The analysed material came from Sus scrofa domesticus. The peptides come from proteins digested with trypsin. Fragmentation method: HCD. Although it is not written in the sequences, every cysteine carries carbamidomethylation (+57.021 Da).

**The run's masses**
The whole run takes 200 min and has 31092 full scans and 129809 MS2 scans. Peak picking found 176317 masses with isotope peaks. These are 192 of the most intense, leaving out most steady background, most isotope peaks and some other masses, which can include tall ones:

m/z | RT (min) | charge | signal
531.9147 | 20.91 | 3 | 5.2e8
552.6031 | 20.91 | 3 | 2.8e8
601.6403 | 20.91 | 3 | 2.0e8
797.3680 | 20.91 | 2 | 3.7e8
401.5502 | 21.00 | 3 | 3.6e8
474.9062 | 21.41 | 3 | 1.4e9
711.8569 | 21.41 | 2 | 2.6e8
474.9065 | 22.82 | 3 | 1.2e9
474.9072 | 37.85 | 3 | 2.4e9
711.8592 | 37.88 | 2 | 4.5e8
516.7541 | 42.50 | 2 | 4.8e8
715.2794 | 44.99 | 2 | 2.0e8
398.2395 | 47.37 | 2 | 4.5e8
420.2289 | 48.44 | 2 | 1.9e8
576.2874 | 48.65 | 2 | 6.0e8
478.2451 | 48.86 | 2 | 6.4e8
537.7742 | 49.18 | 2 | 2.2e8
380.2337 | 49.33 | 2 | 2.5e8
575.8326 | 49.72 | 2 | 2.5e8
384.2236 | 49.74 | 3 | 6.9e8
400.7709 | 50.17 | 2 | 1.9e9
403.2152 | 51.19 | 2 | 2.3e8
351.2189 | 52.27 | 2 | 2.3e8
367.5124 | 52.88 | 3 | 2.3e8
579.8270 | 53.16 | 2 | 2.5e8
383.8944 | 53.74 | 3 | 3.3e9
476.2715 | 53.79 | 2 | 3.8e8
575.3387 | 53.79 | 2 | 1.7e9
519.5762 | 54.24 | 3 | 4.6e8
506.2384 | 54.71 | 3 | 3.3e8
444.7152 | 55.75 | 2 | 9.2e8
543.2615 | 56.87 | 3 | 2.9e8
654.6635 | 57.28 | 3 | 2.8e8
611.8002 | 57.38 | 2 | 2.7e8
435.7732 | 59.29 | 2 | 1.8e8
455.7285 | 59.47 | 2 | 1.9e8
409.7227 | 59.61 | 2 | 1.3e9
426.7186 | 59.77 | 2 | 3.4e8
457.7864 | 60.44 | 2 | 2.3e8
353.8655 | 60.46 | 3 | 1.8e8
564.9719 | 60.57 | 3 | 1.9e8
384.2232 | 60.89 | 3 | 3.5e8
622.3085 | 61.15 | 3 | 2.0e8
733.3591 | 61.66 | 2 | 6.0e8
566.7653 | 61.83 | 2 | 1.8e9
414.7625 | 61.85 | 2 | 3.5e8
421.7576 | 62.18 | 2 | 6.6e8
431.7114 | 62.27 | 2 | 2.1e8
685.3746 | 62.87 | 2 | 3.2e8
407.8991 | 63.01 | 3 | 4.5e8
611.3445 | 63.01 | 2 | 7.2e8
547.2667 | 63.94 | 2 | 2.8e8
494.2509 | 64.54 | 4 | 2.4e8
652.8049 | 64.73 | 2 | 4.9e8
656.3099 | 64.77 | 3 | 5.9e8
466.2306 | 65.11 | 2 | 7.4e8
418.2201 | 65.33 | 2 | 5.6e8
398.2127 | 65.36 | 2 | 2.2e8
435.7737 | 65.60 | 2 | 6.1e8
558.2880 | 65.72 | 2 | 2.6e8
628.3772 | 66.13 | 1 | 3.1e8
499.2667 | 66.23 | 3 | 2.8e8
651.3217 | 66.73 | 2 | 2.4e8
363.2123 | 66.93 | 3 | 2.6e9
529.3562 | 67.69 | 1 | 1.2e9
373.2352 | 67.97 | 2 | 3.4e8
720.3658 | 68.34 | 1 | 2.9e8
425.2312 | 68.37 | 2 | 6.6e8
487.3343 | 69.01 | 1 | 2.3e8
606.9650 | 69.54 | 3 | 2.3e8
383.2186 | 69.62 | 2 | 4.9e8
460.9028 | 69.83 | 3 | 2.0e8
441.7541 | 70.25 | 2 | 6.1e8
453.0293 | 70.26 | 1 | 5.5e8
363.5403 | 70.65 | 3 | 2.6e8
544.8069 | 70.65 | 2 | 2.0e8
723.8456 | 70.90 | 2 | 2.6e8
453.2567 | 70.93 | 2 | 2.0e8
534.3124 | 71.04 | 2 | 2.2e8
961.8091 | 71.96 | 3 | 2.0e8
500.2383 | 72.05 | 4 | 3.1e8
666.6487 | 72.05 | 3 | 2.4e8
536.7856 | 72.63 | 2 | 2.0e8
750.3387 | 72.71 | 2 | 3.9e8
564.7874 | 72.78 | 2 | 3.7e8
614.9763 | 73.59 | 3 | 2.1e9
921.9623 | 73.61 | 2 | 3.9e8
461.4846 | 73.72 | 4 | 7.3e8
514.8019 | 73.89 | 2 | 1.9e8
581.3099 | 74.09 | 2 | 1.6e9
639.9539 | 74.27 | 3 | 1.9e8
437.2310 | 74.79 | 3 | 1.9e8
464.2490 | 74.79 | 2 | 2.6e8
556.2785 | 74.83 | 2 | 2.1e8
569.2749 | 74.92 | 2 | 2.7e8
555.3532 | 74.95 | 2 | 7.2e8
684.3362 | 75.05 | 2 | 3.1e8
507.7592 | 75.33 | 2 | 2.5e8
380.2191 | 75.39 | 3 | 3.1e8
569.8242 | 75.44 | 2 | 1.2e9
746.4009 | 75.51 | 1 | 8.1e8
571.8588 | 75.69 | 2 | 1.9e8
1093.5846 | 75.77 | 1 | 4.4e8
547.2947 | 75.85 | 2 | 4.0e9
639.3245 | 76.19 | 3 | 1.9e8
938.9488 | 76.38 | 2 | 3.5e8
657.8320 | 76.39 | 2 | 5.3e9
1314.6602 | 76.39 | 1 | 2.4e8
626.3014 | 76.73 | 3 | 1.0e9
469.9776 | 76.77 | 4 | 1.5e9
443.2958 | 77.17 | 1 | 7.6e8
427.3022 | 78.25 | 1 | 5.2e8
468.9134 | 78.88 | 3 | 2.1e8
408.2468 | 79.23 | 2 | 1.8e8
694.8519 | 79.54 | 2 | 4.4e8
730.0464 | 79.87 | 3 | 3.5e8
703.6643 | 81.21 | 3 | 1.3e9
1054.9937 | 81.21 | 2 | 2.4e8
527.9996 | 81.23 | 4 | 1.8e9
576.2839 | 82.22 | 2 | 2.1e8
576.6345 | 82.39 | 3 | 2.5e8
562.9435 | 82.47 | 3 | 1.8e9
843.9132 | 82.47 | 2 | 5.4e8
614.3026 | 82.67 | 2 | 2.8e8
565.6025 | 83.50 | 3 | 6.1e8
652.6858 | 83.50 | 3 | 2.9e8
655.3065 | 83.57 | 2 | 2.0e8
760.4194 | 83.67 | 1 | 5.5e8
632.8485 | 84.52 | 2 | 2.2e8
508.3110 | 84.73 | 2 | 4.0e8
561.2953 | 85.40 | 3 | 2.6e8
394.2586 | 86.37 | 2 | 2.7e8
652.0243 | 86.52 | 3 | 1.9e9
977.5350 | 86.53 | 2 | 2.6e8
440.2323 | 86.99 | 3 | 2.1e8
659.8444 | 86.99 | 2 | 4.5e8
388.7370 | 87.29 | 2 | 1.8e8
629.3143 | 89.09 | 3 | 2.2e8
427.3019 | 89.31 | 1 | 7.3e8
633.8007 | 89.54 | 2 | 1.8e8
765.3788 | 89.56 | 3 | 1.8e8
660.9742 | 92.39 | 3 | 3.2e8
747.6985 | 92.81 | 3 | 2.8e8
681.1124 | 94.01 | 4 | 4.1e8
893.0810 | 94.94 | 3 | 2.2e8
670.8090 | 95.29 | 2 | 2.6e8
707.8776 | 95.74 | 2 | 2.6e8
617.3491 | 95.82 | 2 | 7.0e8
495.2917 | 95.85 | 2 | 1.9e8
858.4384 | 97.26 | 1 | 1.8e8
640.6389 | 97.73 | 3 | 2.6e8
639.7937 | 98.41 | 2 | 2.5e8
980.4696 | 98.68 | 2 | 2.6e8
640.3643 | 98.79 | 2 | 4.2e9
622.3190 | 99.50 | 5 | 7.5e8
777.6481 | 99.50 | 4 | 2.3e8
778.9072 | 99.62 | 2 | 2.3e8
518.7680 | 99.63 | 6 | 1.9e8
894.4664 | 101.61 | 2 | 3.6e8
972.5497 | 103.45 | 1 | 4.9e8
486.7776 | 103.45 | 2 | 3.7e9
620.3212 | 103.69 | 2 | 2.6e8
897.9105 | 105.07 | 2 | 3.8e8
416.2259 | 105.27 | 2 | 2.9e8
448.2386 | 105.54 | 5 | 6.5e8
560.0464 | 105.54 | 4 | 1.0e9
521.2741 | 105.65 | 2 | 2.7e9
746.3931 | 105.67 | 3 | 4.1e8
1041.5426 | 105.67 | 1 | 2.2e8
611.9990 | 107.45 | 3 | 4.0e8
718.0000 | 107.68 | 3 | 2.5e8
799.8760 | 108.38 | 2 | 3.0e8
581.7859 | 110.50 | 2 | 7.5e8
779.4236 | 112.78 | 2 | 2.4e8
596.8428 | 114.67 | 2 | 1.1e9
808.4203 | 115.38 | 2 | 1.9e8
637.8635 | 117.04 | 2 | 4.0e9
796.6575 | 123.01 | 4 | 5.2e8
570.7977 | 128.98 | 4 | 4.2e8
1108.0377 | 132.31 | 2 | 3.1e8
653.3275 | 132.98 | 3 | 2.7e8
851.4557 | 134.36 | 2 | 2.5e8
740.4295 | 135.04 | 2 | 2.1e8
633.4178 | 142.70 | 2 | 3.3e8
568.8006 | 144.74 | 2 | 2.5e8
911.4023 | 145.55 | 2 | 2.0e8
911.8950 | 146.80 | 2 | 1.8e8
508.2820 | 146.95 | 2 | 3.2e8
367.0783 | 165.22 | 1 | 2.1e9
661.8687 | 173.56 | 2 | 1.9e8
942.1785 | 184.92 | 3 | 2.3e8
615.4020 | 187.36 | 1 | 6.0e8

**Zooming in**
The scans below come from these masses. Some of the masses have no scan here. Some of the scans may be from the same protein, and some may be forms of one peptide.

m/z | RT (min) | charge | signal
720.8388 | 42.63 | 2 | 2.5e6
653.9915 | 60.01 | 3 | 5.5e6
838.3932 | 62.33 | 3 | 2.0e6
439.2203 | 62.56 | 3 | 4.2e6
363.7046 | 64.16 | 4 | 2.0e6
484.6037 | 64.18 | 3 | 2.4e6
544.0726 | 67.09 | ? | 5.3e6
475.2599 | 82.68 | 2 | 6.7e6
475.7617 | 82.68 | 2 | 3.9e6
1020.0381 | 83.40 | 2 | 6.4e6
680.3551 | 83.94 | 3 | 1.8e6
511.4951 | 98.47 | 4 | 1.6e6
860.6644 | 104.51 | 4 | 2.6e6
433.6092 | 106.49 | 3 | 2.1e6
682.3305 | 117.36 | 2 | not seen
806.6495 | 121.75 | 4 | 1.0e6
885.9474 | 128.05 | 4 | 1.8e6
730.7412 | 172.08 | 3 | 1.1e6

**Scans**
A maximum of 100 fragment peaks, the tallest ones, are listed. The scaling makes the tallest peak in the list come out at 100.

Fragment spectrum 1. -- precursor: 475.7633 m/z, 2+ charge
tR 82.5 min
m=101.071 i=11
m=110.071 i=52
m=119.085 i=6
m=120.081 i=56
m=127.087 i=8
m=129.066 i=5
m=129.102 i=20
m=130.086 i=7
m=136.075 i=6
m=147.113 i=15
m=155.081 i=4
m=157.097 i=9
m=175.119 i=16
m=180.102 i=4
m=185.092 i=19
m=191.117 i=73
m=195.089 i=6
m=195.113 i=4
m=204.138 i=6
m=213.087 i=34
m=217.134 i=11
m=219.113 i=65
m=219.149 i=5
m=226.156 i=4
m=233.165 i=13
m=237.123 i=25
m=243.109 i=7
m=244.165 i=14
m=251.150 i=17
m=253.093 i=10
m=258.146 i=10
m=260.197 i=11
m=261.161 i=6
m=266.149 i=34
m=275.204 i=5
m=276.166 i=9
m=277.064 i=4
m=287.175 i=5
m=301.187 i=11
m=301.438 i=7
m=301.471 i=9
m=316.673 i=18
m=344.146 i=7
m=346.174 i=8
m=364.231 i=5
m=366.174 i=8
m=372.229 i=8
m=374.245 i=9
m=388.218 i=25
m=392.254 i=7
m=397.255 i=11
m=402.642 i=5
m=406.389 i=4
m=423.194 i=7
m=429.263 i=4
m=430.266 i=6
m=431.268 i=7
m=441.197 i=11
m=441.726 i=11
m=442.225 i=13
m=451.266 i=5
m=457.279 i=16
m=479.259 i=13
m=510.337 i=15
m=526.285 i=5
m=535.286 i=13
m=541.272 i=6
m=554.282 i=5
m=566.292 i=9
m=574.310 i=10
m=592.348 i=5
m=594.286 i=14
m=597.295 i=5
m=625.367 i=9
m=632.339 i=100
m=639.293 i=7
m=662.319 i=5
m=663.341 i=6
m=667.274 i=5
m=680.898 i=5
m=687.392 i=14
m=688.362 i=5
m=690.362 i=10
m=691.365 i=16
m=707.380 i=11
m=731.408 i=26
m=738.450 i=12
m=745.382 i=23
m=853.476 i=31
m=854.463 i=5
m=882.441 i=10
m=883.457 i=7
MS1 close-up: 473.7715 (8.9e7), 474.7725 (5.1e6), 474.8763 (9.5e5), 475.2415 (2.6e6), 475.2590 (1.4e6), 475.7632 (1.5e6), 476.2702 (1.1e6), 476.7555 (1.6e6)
Plausible peptides:
1) AFVPFSGPK at M+1 | 99%
Marked peaks: 147.113 y1, 244.165 y2, 301.187 y3, 388.218 y4, 535.286 y5, 632.339 y6, 316.673 y6²⁺, 731.408 y7, 219.113 b2, 129.102 y1-H2O, 130.086 y1-NH3, 226.156 y2-H2O, 191.117 a2, 120.081 F immonium

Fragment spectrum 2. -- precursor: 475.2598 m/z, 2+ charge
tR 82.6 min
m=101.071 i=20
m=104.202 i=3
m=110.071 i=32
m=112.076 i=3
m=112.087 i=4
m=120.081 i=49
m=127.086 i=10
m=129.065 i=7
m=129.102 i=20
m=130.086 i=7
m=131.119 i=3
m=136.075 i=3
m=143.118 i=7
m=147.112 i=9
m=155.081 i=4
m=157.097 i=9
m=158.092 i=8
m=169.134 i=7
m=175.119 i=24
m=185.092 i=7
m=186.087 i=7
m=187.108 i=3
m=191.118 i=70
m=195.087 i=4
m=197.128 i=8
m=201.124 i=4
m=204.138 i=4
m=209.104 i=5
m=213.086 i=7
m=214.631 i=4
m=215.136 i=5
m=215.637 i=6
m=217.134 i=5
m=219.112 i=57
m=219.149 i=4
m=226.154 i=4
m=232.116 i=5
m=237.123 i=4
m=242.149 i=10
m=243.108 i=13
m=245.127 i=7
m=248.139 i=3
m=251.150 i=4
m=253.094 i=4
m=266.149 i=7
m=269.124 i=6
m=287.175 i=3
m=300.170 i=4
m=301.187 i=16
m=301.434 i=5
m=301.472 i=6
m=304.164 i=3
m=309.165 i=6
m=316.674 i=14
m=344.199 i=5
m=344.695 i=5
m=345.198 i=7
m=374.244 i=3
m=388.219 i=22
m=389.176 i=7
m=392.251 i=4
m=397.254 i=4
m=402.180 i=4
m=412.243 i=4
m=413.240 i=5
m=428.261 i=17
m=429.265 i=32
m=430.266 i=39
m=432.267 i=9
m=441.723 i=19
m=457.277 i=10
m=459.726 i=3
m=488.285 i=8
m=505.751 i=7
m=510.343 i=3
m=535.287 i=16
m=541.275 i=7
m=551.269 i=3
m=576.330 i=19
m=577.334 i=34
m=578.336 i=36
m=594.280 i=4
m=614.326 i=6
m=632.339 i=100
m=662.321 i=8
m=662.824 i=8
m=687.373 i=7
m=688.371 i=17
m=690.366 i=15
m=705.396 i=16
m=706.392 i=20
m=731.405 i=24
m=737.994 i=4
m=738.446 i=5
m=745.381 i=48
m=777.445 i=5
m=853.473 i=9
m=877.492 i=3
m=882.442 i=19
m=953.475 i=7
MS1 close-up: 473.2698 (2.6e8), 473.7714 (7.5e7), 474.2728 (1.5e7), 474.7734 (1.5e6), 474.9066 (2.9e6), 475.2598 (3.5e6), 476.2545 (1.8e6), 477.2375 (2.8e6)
Plausible peptides:
1) AFVPFSGPK | 99%
Marked peaks: 147.112 y1, 301.187 y3, 388.219 y4, 535.287 y5, 632.339 y6, 316.674 y6²⁺, 731.405 y7, 219.112 b2, 129.102 y1-H2O, 130.086 y1-NH3, 226.154 y2-H2O, 614.326 y6-H2O, 300.170 b3-H2O, 191.118 a2, 344.199 int. FVP, 120.081 F immonium

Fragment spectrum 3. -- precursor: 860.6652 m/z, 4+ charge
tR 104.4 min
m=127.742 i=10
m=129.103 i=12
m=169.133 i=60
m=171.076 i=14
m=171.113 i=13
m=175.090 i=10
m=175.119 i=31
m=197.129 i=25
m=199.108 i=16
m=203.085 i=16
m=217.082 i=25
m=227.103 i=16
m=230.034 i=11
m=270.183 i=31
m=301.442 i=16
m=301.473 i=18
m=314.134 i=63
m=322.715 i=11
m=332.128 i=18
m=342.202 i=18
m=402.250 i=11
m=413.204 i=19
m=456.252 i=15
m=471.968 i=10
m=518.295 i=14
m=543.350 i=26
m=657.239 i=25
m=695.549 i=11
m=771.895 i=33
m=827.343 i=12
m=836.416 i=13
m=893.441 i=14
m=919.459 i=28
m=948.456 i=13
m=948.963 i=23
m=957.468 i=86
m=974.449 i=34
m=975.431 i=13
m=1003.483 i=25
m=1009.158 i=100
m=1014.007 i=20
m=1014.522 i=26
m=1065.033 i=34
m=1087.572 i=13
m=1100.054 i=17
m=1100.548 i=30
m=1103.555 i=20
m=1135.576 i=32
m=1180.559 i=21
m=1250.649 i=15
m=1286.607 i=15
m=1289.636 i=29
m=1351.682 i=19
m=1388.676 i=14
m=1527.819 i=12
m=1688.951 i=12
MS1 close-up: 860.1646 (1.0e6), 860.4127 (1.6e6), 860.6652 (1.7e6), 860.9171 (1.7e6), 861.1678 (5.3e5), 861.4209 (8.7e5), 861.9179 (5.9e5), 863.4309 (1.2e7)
Plausible peptides:
1) TDPVPEEGEDVAATIGANEPLSEEEREELRR at M+2 | 90%
Marked peaks: 175.119 y1, 771.895 y12²⁺, 836.416 y13²⁺, 893.441 y14²⁺, 957.468 y16²⁺, 1014.007 y17²⁺, 1100.054 y19²⁺, 1135.576 y20²⁺, 1009.158 y27³⁺, 217.082 b2, 314.134 b3, 413.204 b4, 948.456 y16-H2O²⁺, 948.963 y16-NH3²⁺, 657.239 int. PEEGED, 1100.548 y19²⁺ isotope

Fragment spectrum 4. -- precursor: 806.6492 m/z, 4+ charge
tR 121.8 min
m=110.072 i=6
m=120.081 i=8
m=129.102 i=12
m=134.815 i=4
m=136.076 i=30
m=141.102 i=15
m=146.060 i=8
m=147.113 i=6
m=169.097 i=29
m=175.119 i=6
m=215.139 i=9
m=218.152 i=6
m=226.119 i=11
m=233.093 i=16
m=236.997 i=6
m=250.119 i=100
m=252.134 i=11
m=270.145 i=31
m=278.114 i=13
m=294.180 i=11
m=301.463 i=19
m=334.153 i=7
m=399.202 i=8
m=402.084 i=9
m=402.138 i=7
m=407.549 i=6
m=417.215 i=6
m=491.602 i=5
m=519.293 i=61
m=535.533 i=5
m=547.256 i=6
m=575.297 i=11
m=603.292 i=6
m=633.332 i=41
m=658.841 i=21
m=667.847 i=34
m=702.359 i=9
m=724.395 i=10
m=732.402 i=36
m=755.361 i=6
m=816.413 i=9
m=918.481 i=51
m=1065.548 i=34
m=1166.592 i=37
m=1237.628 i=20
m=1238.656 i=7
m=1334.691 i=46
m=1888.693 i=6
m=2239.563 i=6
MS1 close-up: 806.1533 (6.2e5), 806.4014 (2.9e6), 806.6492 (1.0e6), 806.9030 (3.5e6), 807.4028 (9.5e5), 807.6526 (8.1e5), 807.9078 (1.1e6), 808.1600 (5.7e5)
Plausible peptides: no confident match

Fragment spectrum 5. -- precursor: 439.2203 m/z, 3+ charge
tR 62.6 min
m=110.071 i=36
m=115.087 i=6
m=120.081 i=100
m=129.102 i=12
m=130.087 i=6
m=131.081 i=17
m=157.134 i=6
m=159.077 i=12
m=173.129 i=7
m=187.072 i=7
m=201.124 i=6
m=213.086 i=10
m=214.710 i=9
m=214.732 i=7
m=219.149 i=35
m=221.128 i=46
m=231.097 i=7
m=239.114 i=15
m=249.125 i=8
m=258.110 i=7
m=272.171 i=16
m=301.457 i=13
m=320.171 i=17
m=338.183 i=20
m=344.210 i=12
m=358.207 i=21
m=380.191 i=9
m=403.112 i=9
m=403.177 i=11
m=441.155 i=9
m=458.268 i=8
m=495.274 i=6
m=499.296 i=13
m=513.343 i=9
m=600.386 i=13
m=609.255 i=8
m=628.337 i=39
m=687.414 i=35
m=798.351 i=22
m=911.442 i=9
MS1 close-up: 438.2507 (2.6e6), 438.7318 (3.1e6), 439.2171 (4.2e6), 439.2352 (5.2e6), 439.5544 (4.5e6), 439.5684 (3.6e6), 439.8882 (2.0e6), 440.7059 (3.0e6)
Plausible peptides:
1) FVSAIDGMHPNK | 90%
Marked peaks: 131.081 y2²⁺, 358.207 y3, 495.274 y4, 798.351 y7, 911.442 y8, 129.102 y1-H2O, 130.087 y1-NH3, 219.149 a2, 441.155 int. DGMH, 110.071 H immonium, 120.081 F immonium

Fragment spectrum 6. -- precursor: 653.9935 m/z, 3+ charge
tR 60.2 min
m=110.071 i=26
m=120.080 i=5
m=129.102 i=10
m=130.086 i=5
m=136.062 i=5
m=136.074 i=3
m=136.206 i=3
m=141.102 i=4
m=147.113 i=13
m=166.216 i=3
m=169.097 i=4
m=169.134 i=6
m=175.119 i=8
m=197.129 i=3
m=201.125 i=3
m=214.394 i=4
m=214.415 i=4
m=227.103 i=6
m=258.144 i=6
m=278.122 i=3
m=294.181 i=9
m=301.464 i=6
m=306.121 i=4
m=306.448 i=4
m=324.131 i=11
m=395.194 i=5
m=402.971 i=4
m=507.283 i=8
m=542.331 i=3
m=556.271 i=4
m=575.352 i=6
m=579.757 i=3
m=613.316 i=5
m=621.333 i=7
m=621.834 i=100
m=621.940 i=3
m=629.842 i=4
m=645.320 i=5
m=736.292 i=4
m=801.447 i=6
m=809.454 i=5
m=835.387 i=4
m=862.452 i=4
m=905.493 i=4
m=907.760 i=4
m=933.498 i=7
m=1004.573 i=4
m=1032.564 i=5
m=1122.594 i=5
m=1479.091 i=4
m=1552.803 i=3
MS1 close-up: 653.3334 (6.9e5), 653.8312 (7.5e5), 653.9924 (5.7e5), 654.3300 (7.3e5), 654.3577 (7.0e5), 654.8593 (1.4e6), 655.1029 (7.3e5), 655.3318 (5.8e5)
Plausible peptides:
1) EGHPVTSEPSHPEPAIFK at M+1 | 90%
Marked peaks: 147.113 y1, 294.181 y2, 575.352 y5, 801.447 y7, 1122.594 y10, 324.131 b3, 579.757 b11²⁺, 129.102 y1-H2O, 130.086 y1-NH3, 306.121 b3-H2O, 395.194 int. PEPA, 110.071 H immonium, 120.080 F immonium

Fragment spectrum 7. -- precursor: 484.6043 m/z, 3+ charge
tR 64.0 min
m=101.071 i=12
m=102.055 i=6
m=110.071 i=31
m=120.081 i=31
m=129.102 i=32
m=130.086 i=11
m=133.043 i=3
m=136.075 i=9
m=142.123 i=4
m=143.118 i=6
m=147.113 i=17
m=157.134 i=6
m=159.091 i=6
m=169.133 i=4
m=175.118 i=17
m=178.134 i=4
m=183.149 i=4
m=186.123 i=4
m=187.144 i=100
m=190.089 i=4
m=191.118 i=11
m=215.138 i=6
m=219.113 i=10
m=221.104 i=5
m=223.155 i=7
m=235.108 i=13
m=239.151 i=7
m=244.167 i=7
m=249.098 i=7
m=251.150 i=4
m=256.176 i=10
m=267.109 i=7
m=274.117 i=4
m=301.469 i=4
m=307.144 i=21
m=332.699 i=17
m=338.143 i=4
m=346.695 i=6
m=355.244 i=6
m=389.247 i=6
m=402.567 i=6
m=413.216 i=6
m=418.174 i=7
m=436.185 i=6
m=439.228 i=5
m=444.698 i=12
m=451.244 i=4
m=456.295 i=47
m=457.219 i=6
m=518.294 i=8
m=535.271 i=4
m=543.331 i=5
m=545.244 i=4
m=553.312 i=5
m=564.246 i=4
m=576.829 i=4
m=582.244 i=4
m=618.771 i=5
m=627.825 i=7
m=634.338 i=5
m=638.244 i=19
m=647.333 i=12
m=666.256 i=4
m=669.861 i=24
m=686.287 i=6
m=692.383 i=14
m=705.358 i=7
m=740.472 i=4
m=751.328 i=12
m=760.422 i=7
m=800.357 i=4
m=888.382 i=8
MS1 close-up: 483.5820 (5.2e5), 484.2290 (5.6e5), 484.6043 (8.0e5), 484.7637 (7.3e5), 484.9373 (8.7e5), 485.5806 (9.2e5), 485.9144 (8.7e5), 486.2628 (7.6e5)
Plausible peptides:
1) LADRVHLEELTR | 99%
Marked peaks: 175.118 y1, 389.247 y3, 518.294 y4, 647.333 y5, 760.422 y6, 576.829 y9²⁺, 634.338 y10²⁺, 669.861 y11²⁺, 692.383 b6, 346.695 b6²⁺, 186.123 y3-H2O²⁺, 439.228 b4-NH3, 157.134 a2, 102.055 E immonium, 110.071 H immonium
Likely interfering peptide: TIFAEHISDECK [z=3] - 147.113 y1, 215.138 b2, 307.144 y2, 436.185 y3, 638.244 y5, 751.328 y6, 888.382 y7

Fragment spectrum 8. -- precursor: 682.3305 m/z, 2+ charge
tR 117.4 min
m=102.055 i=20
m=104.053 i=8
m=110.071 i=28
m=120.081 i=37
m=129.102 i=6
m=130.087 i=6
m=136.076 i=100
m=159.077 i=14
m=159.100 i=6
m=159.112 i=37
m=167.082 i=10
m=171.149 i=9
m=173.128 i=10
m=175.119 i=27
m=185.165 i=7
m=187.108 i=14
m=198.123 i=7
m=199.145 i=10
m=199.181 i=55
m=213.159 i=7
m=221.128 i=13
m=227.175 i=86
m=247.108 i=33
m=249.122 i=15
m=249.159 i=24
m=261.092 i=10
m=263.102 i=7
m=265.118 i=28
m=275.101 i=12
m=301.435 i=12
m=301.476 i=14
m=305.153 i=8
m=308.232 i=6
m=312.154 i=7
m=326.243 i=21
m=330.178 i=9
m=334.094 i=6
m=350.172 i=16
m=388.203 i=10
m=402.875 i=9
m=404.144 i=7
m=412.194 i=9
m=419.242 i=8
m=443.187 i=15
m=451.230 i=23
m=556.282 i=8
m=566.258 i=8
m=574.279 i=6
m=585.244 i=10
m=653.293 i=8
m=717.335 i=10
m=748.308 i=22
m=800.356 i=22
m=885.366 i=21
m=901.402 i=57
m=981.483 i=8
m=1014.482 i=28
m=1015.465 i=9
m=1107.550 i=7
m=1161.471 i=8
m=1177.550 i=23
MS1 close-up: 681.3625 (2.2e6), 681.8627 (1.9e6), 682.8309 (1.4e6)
Plausible peptides:
1) SVYITFSDFER | 99%
Marked peaks: 175.119 y1, 451.230 y3, 566.258 y4, 653.293 y5, 800.356 y6, 901.402 y7, 1014.482 y8, 1177.550 y9, 187.108 b2, 350.172 b3, 159.112 a2, 102.055 E immonium, 120.081 F immonium, 136.076 Y immonium

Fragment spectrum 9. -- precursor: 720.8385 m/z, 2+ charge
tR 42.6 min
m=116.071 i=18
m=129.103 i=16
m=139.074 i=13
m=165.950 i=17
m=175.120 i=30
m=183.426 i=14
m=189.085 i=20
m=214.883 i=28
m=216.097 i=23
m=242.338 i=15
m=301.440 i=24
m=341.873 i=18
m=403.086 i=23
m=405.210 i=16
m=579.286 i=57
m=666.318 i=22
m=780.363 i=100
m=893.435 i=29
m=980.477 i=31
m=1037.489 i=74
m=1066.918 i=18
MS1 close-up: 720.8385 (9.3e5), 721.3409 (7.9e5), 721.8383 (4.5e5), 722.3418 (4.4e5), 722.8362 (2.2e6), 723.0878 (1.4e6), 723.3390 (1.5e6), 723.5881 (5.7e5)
Plausible peptides:
1) STSQGSINSPGYSR | 99%
Marked peaks: 175.120 y1, 579.286 y5, 666.318 y6, 780.363 y7, 893.435 y8, 980.477 y9, 1037.489 y10, 189.085 b2, 216.097 int. SQ

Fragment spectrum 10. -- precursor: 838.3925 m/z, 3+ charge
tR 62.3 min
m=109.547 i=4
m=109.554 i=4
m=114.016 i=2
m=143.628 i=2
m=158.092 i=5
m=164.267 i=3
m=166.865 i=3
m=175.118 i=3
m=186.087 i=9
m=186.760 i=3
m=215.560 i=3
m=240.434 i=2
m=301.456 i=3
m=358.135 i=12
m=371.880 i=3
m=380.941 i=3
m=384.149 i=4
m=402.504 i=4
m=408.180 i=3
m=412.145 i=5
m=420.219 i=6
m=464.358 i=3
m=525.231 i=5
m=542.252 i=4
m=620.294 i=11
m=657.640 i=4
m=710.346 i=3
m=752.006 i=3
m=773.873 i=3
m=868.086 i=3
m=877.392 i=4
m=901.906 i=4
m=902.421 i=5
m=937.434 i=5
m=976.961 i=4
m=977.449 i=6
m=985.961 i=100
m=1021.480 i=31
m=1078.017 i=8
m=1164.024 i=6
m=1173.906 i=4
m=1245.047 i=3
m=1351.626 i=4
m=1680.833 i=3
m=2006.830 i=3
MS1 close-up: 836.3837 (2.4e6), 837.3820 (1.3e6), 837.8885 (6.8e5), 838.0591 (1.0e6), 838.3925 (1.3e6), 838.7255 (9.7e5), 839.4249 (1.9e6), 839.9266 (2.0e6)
Plausible peptides:
1) NAGDLAPAGGAASARPEEAADAESGTR at M+1 | 90%
Marked peaks: 175.118 y1, 420.219 y4, 620.294 y6, 877.392 y9, 901.906 y19²⁺, 937.434 y20²⁺, 985.961 y21²⁺, 1021.480 y22²⁺, 1078.017 y23²⁺, 1164.024 y25²⁺, 186.087 b2, 358.135 b4, 542.252 b6, 710.346 b8, 976.961 y21-H2O²⁺, 977.449 y21-NH3²⁺, 525.231 b6-NH3, 158.092 a2

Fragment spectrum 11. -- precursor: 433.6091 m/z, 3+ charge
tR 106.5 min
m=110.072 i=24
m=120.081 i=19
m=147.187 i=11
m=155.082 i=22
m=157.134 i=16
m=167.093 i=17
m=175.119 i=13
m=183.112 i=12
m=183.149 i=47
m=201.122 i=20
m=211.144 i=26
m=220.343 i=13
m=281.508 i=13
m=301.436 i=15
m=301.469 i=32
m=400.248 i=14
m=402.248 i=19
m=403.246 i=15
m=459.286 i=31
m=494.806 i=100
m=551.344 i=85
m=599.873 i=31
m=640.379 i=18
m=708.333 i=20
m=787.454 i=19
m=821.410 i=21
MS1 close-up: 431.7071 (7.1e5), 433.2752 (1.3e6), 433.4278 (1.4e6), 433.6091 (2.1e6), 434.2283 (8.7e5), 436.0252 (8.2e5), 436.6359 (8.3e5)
Plausible peptides:
1) VPLALFVLNRR at M+1 | 99%
Marked peaks: 175.119 y1, 459.286 y7²⁺, 494.806 y8²⁺, 551.344 y9²⁺, 599.873 y10²⁺, 400.248 y10³⁺, 640.379 y5-NH3, 787.454 y6-NH3, 183.149 int. PL-CO, 211.144 int. PL, 120.081 F immonium

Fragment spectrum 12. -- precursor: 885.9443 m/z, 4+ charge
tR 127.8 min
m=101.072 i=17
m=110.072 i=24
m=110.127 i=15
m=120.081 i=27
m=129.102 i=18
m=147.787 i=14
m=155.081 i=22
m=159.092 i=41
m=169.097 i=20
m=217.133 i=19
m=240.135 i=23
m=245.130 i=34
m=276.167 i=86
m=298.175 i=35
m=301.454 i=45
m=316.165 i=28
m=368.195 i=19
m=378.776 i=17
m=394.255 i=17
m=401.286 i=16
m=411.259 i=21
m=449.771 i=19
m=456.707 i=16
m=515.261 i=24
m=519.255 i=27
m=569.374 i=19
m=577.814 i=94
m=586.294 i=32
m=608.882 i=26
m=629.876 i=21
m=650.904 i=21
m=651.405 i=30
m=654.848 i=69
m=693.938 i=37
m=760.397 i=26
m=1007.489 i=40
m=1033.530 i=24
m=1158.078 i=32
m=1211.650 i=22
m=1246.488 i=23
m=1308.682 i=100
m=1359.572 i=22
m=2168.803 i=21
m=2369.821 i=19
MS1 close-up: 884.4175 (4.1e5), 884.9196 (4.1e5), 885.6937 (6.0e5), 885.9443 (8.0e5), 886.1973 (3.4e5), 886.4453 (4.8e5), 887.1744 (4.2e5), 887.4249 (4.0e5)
Plausible peptides:
1) FPAAQAPDPSEIPKIETDHWPGPPSLAAVGADTR at M+2 | 90%
Marked peaks: 276.167 y2, 519.255 y5, 760.397 y8, 577.814 y12²⁺, 1211.650 y13, 1308.682 y14, 654.848 y14²⁺, 1158.078 y22²⁺, 245.130 b2, 316.165 b3, 515.261 b5, 586.294 b6, 217.133 a2, 155.081 int. PG, 169.097 int. PA, 240.135 int. PAA, 298.175 int. PSL, 368.195 int. PAAQ, 101.072 Q immonium, 110.072 H immonium, 120.081 F immonium, 159.092 W immonium

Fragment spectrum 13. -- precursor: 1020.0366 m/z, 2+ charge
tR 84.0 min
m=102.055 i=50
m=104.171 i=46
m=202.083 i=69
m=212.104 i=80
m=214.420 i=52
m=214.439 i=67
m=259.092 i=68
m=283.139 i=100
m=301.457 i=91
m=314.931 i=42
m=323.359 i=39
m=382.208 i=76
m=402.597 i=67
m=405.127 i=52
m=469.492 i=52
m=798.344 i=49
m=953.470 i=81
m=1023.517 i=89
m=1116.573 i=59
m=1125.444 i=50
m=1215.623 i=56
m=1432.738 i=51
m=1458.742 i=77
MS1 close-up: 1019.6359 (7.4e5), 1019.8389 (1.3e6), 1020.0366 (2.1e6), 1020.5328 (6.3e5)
Plausible peptides:
1) NPAVQAGSVVVLQGGEETQR | 90%
Marked peaks: 1116.573 y10, 1215.623 y11, 1458.742 y14, 212.104 b2, 283.139 b3, 382.208 b4, 102.055 E immonium

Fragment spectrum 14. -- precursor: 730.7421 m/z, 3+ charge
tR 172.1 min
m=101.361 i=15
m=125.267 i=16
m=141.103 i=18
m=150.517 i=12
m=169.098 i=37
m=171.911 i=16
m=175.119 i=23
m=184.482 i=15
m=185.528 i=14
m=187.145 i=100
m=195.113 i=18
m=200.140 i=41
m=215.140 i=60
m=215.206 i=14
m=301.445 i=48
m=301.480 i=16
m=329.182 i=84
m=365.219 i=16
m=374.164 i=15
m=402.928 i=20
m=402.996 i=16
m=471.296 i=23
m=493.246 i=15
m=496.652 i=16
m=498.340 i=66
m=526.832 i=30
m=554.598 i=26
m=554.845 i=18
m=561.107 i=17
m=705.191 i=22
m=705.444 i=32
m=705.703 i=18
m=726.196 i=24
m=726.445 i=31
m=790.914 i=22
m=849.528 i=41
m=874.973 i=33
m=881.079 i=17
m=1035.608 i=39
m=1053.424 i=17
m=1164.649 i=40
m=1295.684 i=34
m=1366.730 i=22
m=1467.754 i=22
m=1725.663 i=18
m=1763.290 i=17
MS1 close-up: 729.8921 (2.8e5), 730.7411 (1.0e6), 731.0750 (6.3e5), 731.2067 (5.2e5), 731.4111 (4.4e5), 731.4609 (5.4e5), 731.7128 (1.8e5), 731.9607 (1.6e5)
Plausible peptides:
1) TLNIPALTAMEWTHLPLLR | 99%
Marked peaks: 175.119 y1, 498.340 y4, 849.528 y7, 1035.608 y8, 1164.649 y9, 1295.684 y10, 1366.730 y11, 1467.754 y12, 874.973 y15²⁺, 215.140 b2, 329.182 b3, 187.145 a2, 141.103 int. PA-CO, 169.098 int. PA

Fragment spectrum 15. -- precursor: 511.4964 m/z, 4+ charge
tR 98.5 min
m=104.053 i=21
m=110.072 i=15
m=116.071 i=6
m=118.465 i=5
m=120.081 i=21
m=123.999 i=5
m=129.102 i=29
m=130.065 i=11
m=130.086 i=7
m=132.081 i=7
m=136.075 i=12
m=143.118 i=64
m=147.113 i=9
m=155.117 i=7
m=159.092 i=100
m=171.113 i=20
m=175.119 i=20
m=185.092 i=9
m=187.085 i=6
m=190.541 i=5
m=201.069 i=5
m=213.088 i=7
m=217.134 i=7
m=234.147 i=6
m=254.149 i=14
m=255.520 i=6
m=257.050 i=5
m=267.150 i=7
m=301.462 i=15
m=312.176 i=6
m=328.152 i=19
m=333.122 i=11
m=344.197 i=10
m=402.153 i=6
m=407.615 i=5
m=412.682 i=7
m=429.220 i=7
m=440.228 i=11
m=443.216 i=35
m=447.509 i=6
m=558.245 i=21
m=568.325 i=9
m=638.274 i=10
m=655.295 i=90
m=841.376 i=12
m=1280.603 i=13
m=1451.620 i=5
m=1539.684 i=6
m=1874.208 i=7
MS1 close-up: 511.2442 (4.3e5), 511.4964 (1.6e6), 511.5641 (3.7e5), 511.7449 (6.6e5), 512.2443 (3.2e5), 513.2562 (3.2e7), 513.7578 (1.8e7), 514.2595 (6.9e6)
Plausible peptides:
1) AVMNSMKPGVWWPDMHR at M+1 | 98%
Marked peaks: 175.119 y1, 312.176 y2, 443.216 y3, 558.245 y4, 655.295 y5, 328.152 y5²⁺, 841.376 y6, 1280.603 y10, 171.113 b2, 638.274 y5-NH3, 412.682 y6-NH3²⁺, 143.118 a2, 185.092 int. PD-CO, 213.088 int. PD, 254.149 int. PGV, 333.122 int. MNS, 440.228 int. PGVW, 104.053 M immonium, 110.072 H immonium, 159.092 W immonium

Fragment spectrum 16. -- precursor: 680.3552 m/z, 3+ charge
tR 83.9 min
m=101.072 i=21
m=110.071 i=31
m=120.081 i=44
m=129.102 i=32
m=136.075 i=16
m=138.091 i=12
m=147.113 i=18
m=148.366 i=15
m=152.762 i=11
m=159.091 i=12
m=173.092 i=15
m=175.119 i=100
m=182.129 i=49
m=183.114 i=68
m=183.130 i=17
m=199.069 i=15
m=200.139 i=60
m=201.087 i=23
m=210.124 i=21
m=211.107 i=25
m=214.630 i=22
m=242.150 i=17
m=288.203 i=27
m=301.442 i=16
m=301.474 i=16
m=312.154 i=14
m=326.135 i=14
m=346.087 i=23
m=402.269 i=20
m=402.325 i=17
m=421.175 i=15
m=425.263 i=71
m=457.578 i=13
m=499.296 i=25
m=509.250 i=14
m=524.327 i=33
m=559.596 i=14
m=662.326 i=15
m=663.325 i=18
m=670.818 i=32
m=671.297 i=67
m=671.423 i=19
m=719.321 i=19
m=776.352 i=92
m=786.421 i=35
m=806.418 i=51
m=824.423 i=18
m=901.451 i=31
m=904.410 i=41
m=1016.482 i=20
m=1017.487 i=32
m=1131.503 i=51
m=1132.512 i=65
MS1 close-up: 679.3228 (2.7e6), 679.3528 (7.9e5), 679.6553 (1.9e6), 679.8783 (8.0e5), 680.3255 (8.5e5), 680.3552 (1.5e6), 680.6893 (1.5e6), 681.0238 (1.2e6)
Plausible peptides:
1) NPAVQAGSVVVLQGGEETQR | 90%
Marked peaks: 175.119 y1, 776.352 y7, 904.410 y8, 1017.487 y9, 509.250 y9²⁺, 824.423 b9, 806.418 b9-H2O, 101.072 Q immonium

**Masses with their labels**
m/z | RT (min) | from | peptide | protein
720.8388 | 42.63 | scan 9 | STSQGSINSPGYSR | ABLIM1
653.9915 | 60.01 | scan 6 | EGHPVTSEPSHPEPAIFK at M+1 | TST
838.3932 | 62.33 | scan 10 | NAGDLAPAGGAASARPEEAADAESGTR at M+1 | CDKN2AIP
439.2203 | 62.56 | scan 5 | FVSAIDGMHPNK | SCARB2
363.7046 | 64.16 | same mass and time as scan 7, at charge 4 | LADRVHLEELTR | PEPD
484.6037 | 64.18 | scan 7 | LADRVHLEELTR | PEPD
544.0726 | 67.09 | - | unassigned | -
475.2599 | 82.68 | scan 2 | AFVPFSGPK | PEPD
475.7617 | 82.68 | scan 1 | AFVPFSGPK at M+1 | PEPD
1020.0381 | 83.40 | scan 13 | NPAVQAGSVVVLQGGEETQR | PEPD
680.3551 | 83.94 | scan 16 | NPAVQAGSVVVLQGGEETQR | PEPD
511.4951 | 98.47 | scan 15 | AVMNSMKPGVWWPDMHR at M+1 | PEPD
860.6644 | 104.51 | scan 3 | TDPVPEEGEDVAATIGANEPLSEEEREELRR at M+2 | TPD52
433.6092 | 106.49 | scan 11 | VPLALFVLNRR at M+1 | PEPD
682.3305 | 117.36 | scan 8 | SVYITFSDFER | SCARB2
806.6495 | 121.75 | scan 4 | unassigned | -
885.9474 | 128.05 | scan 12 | FPAAQAPDPSEIPKIETDHWPGPPSLAAVGADTR at M+2 | ABLIM1
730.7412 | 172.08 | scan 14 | TLNIPALTAMEWTHLPLLR | SCARB2

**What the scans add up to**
- Scans 1, 2, 7, 11, 13, 15 and 16: 5 peptides of Xaa-Pro dipeptidase (PEPD, A0A8D0NEP1). These scans cover residues 18-28, 37-56, 364-392 and 534-542 of its 542 residues.
- Scans 5, 8 and 14: 3 peptides of Scavenger receptor class B member 2 (SCARB2, A0A8D0VGB3). These scans cover residues 139-157, 280-290 and 353-364 of its 482 residues.
- Scans 9 and 12: 2 peptides of Actin binding LIM protein 1 (ABLIM1, A0A8D0P1G8). These scans cover residues 466-479 and 606-639 of its 836 residues.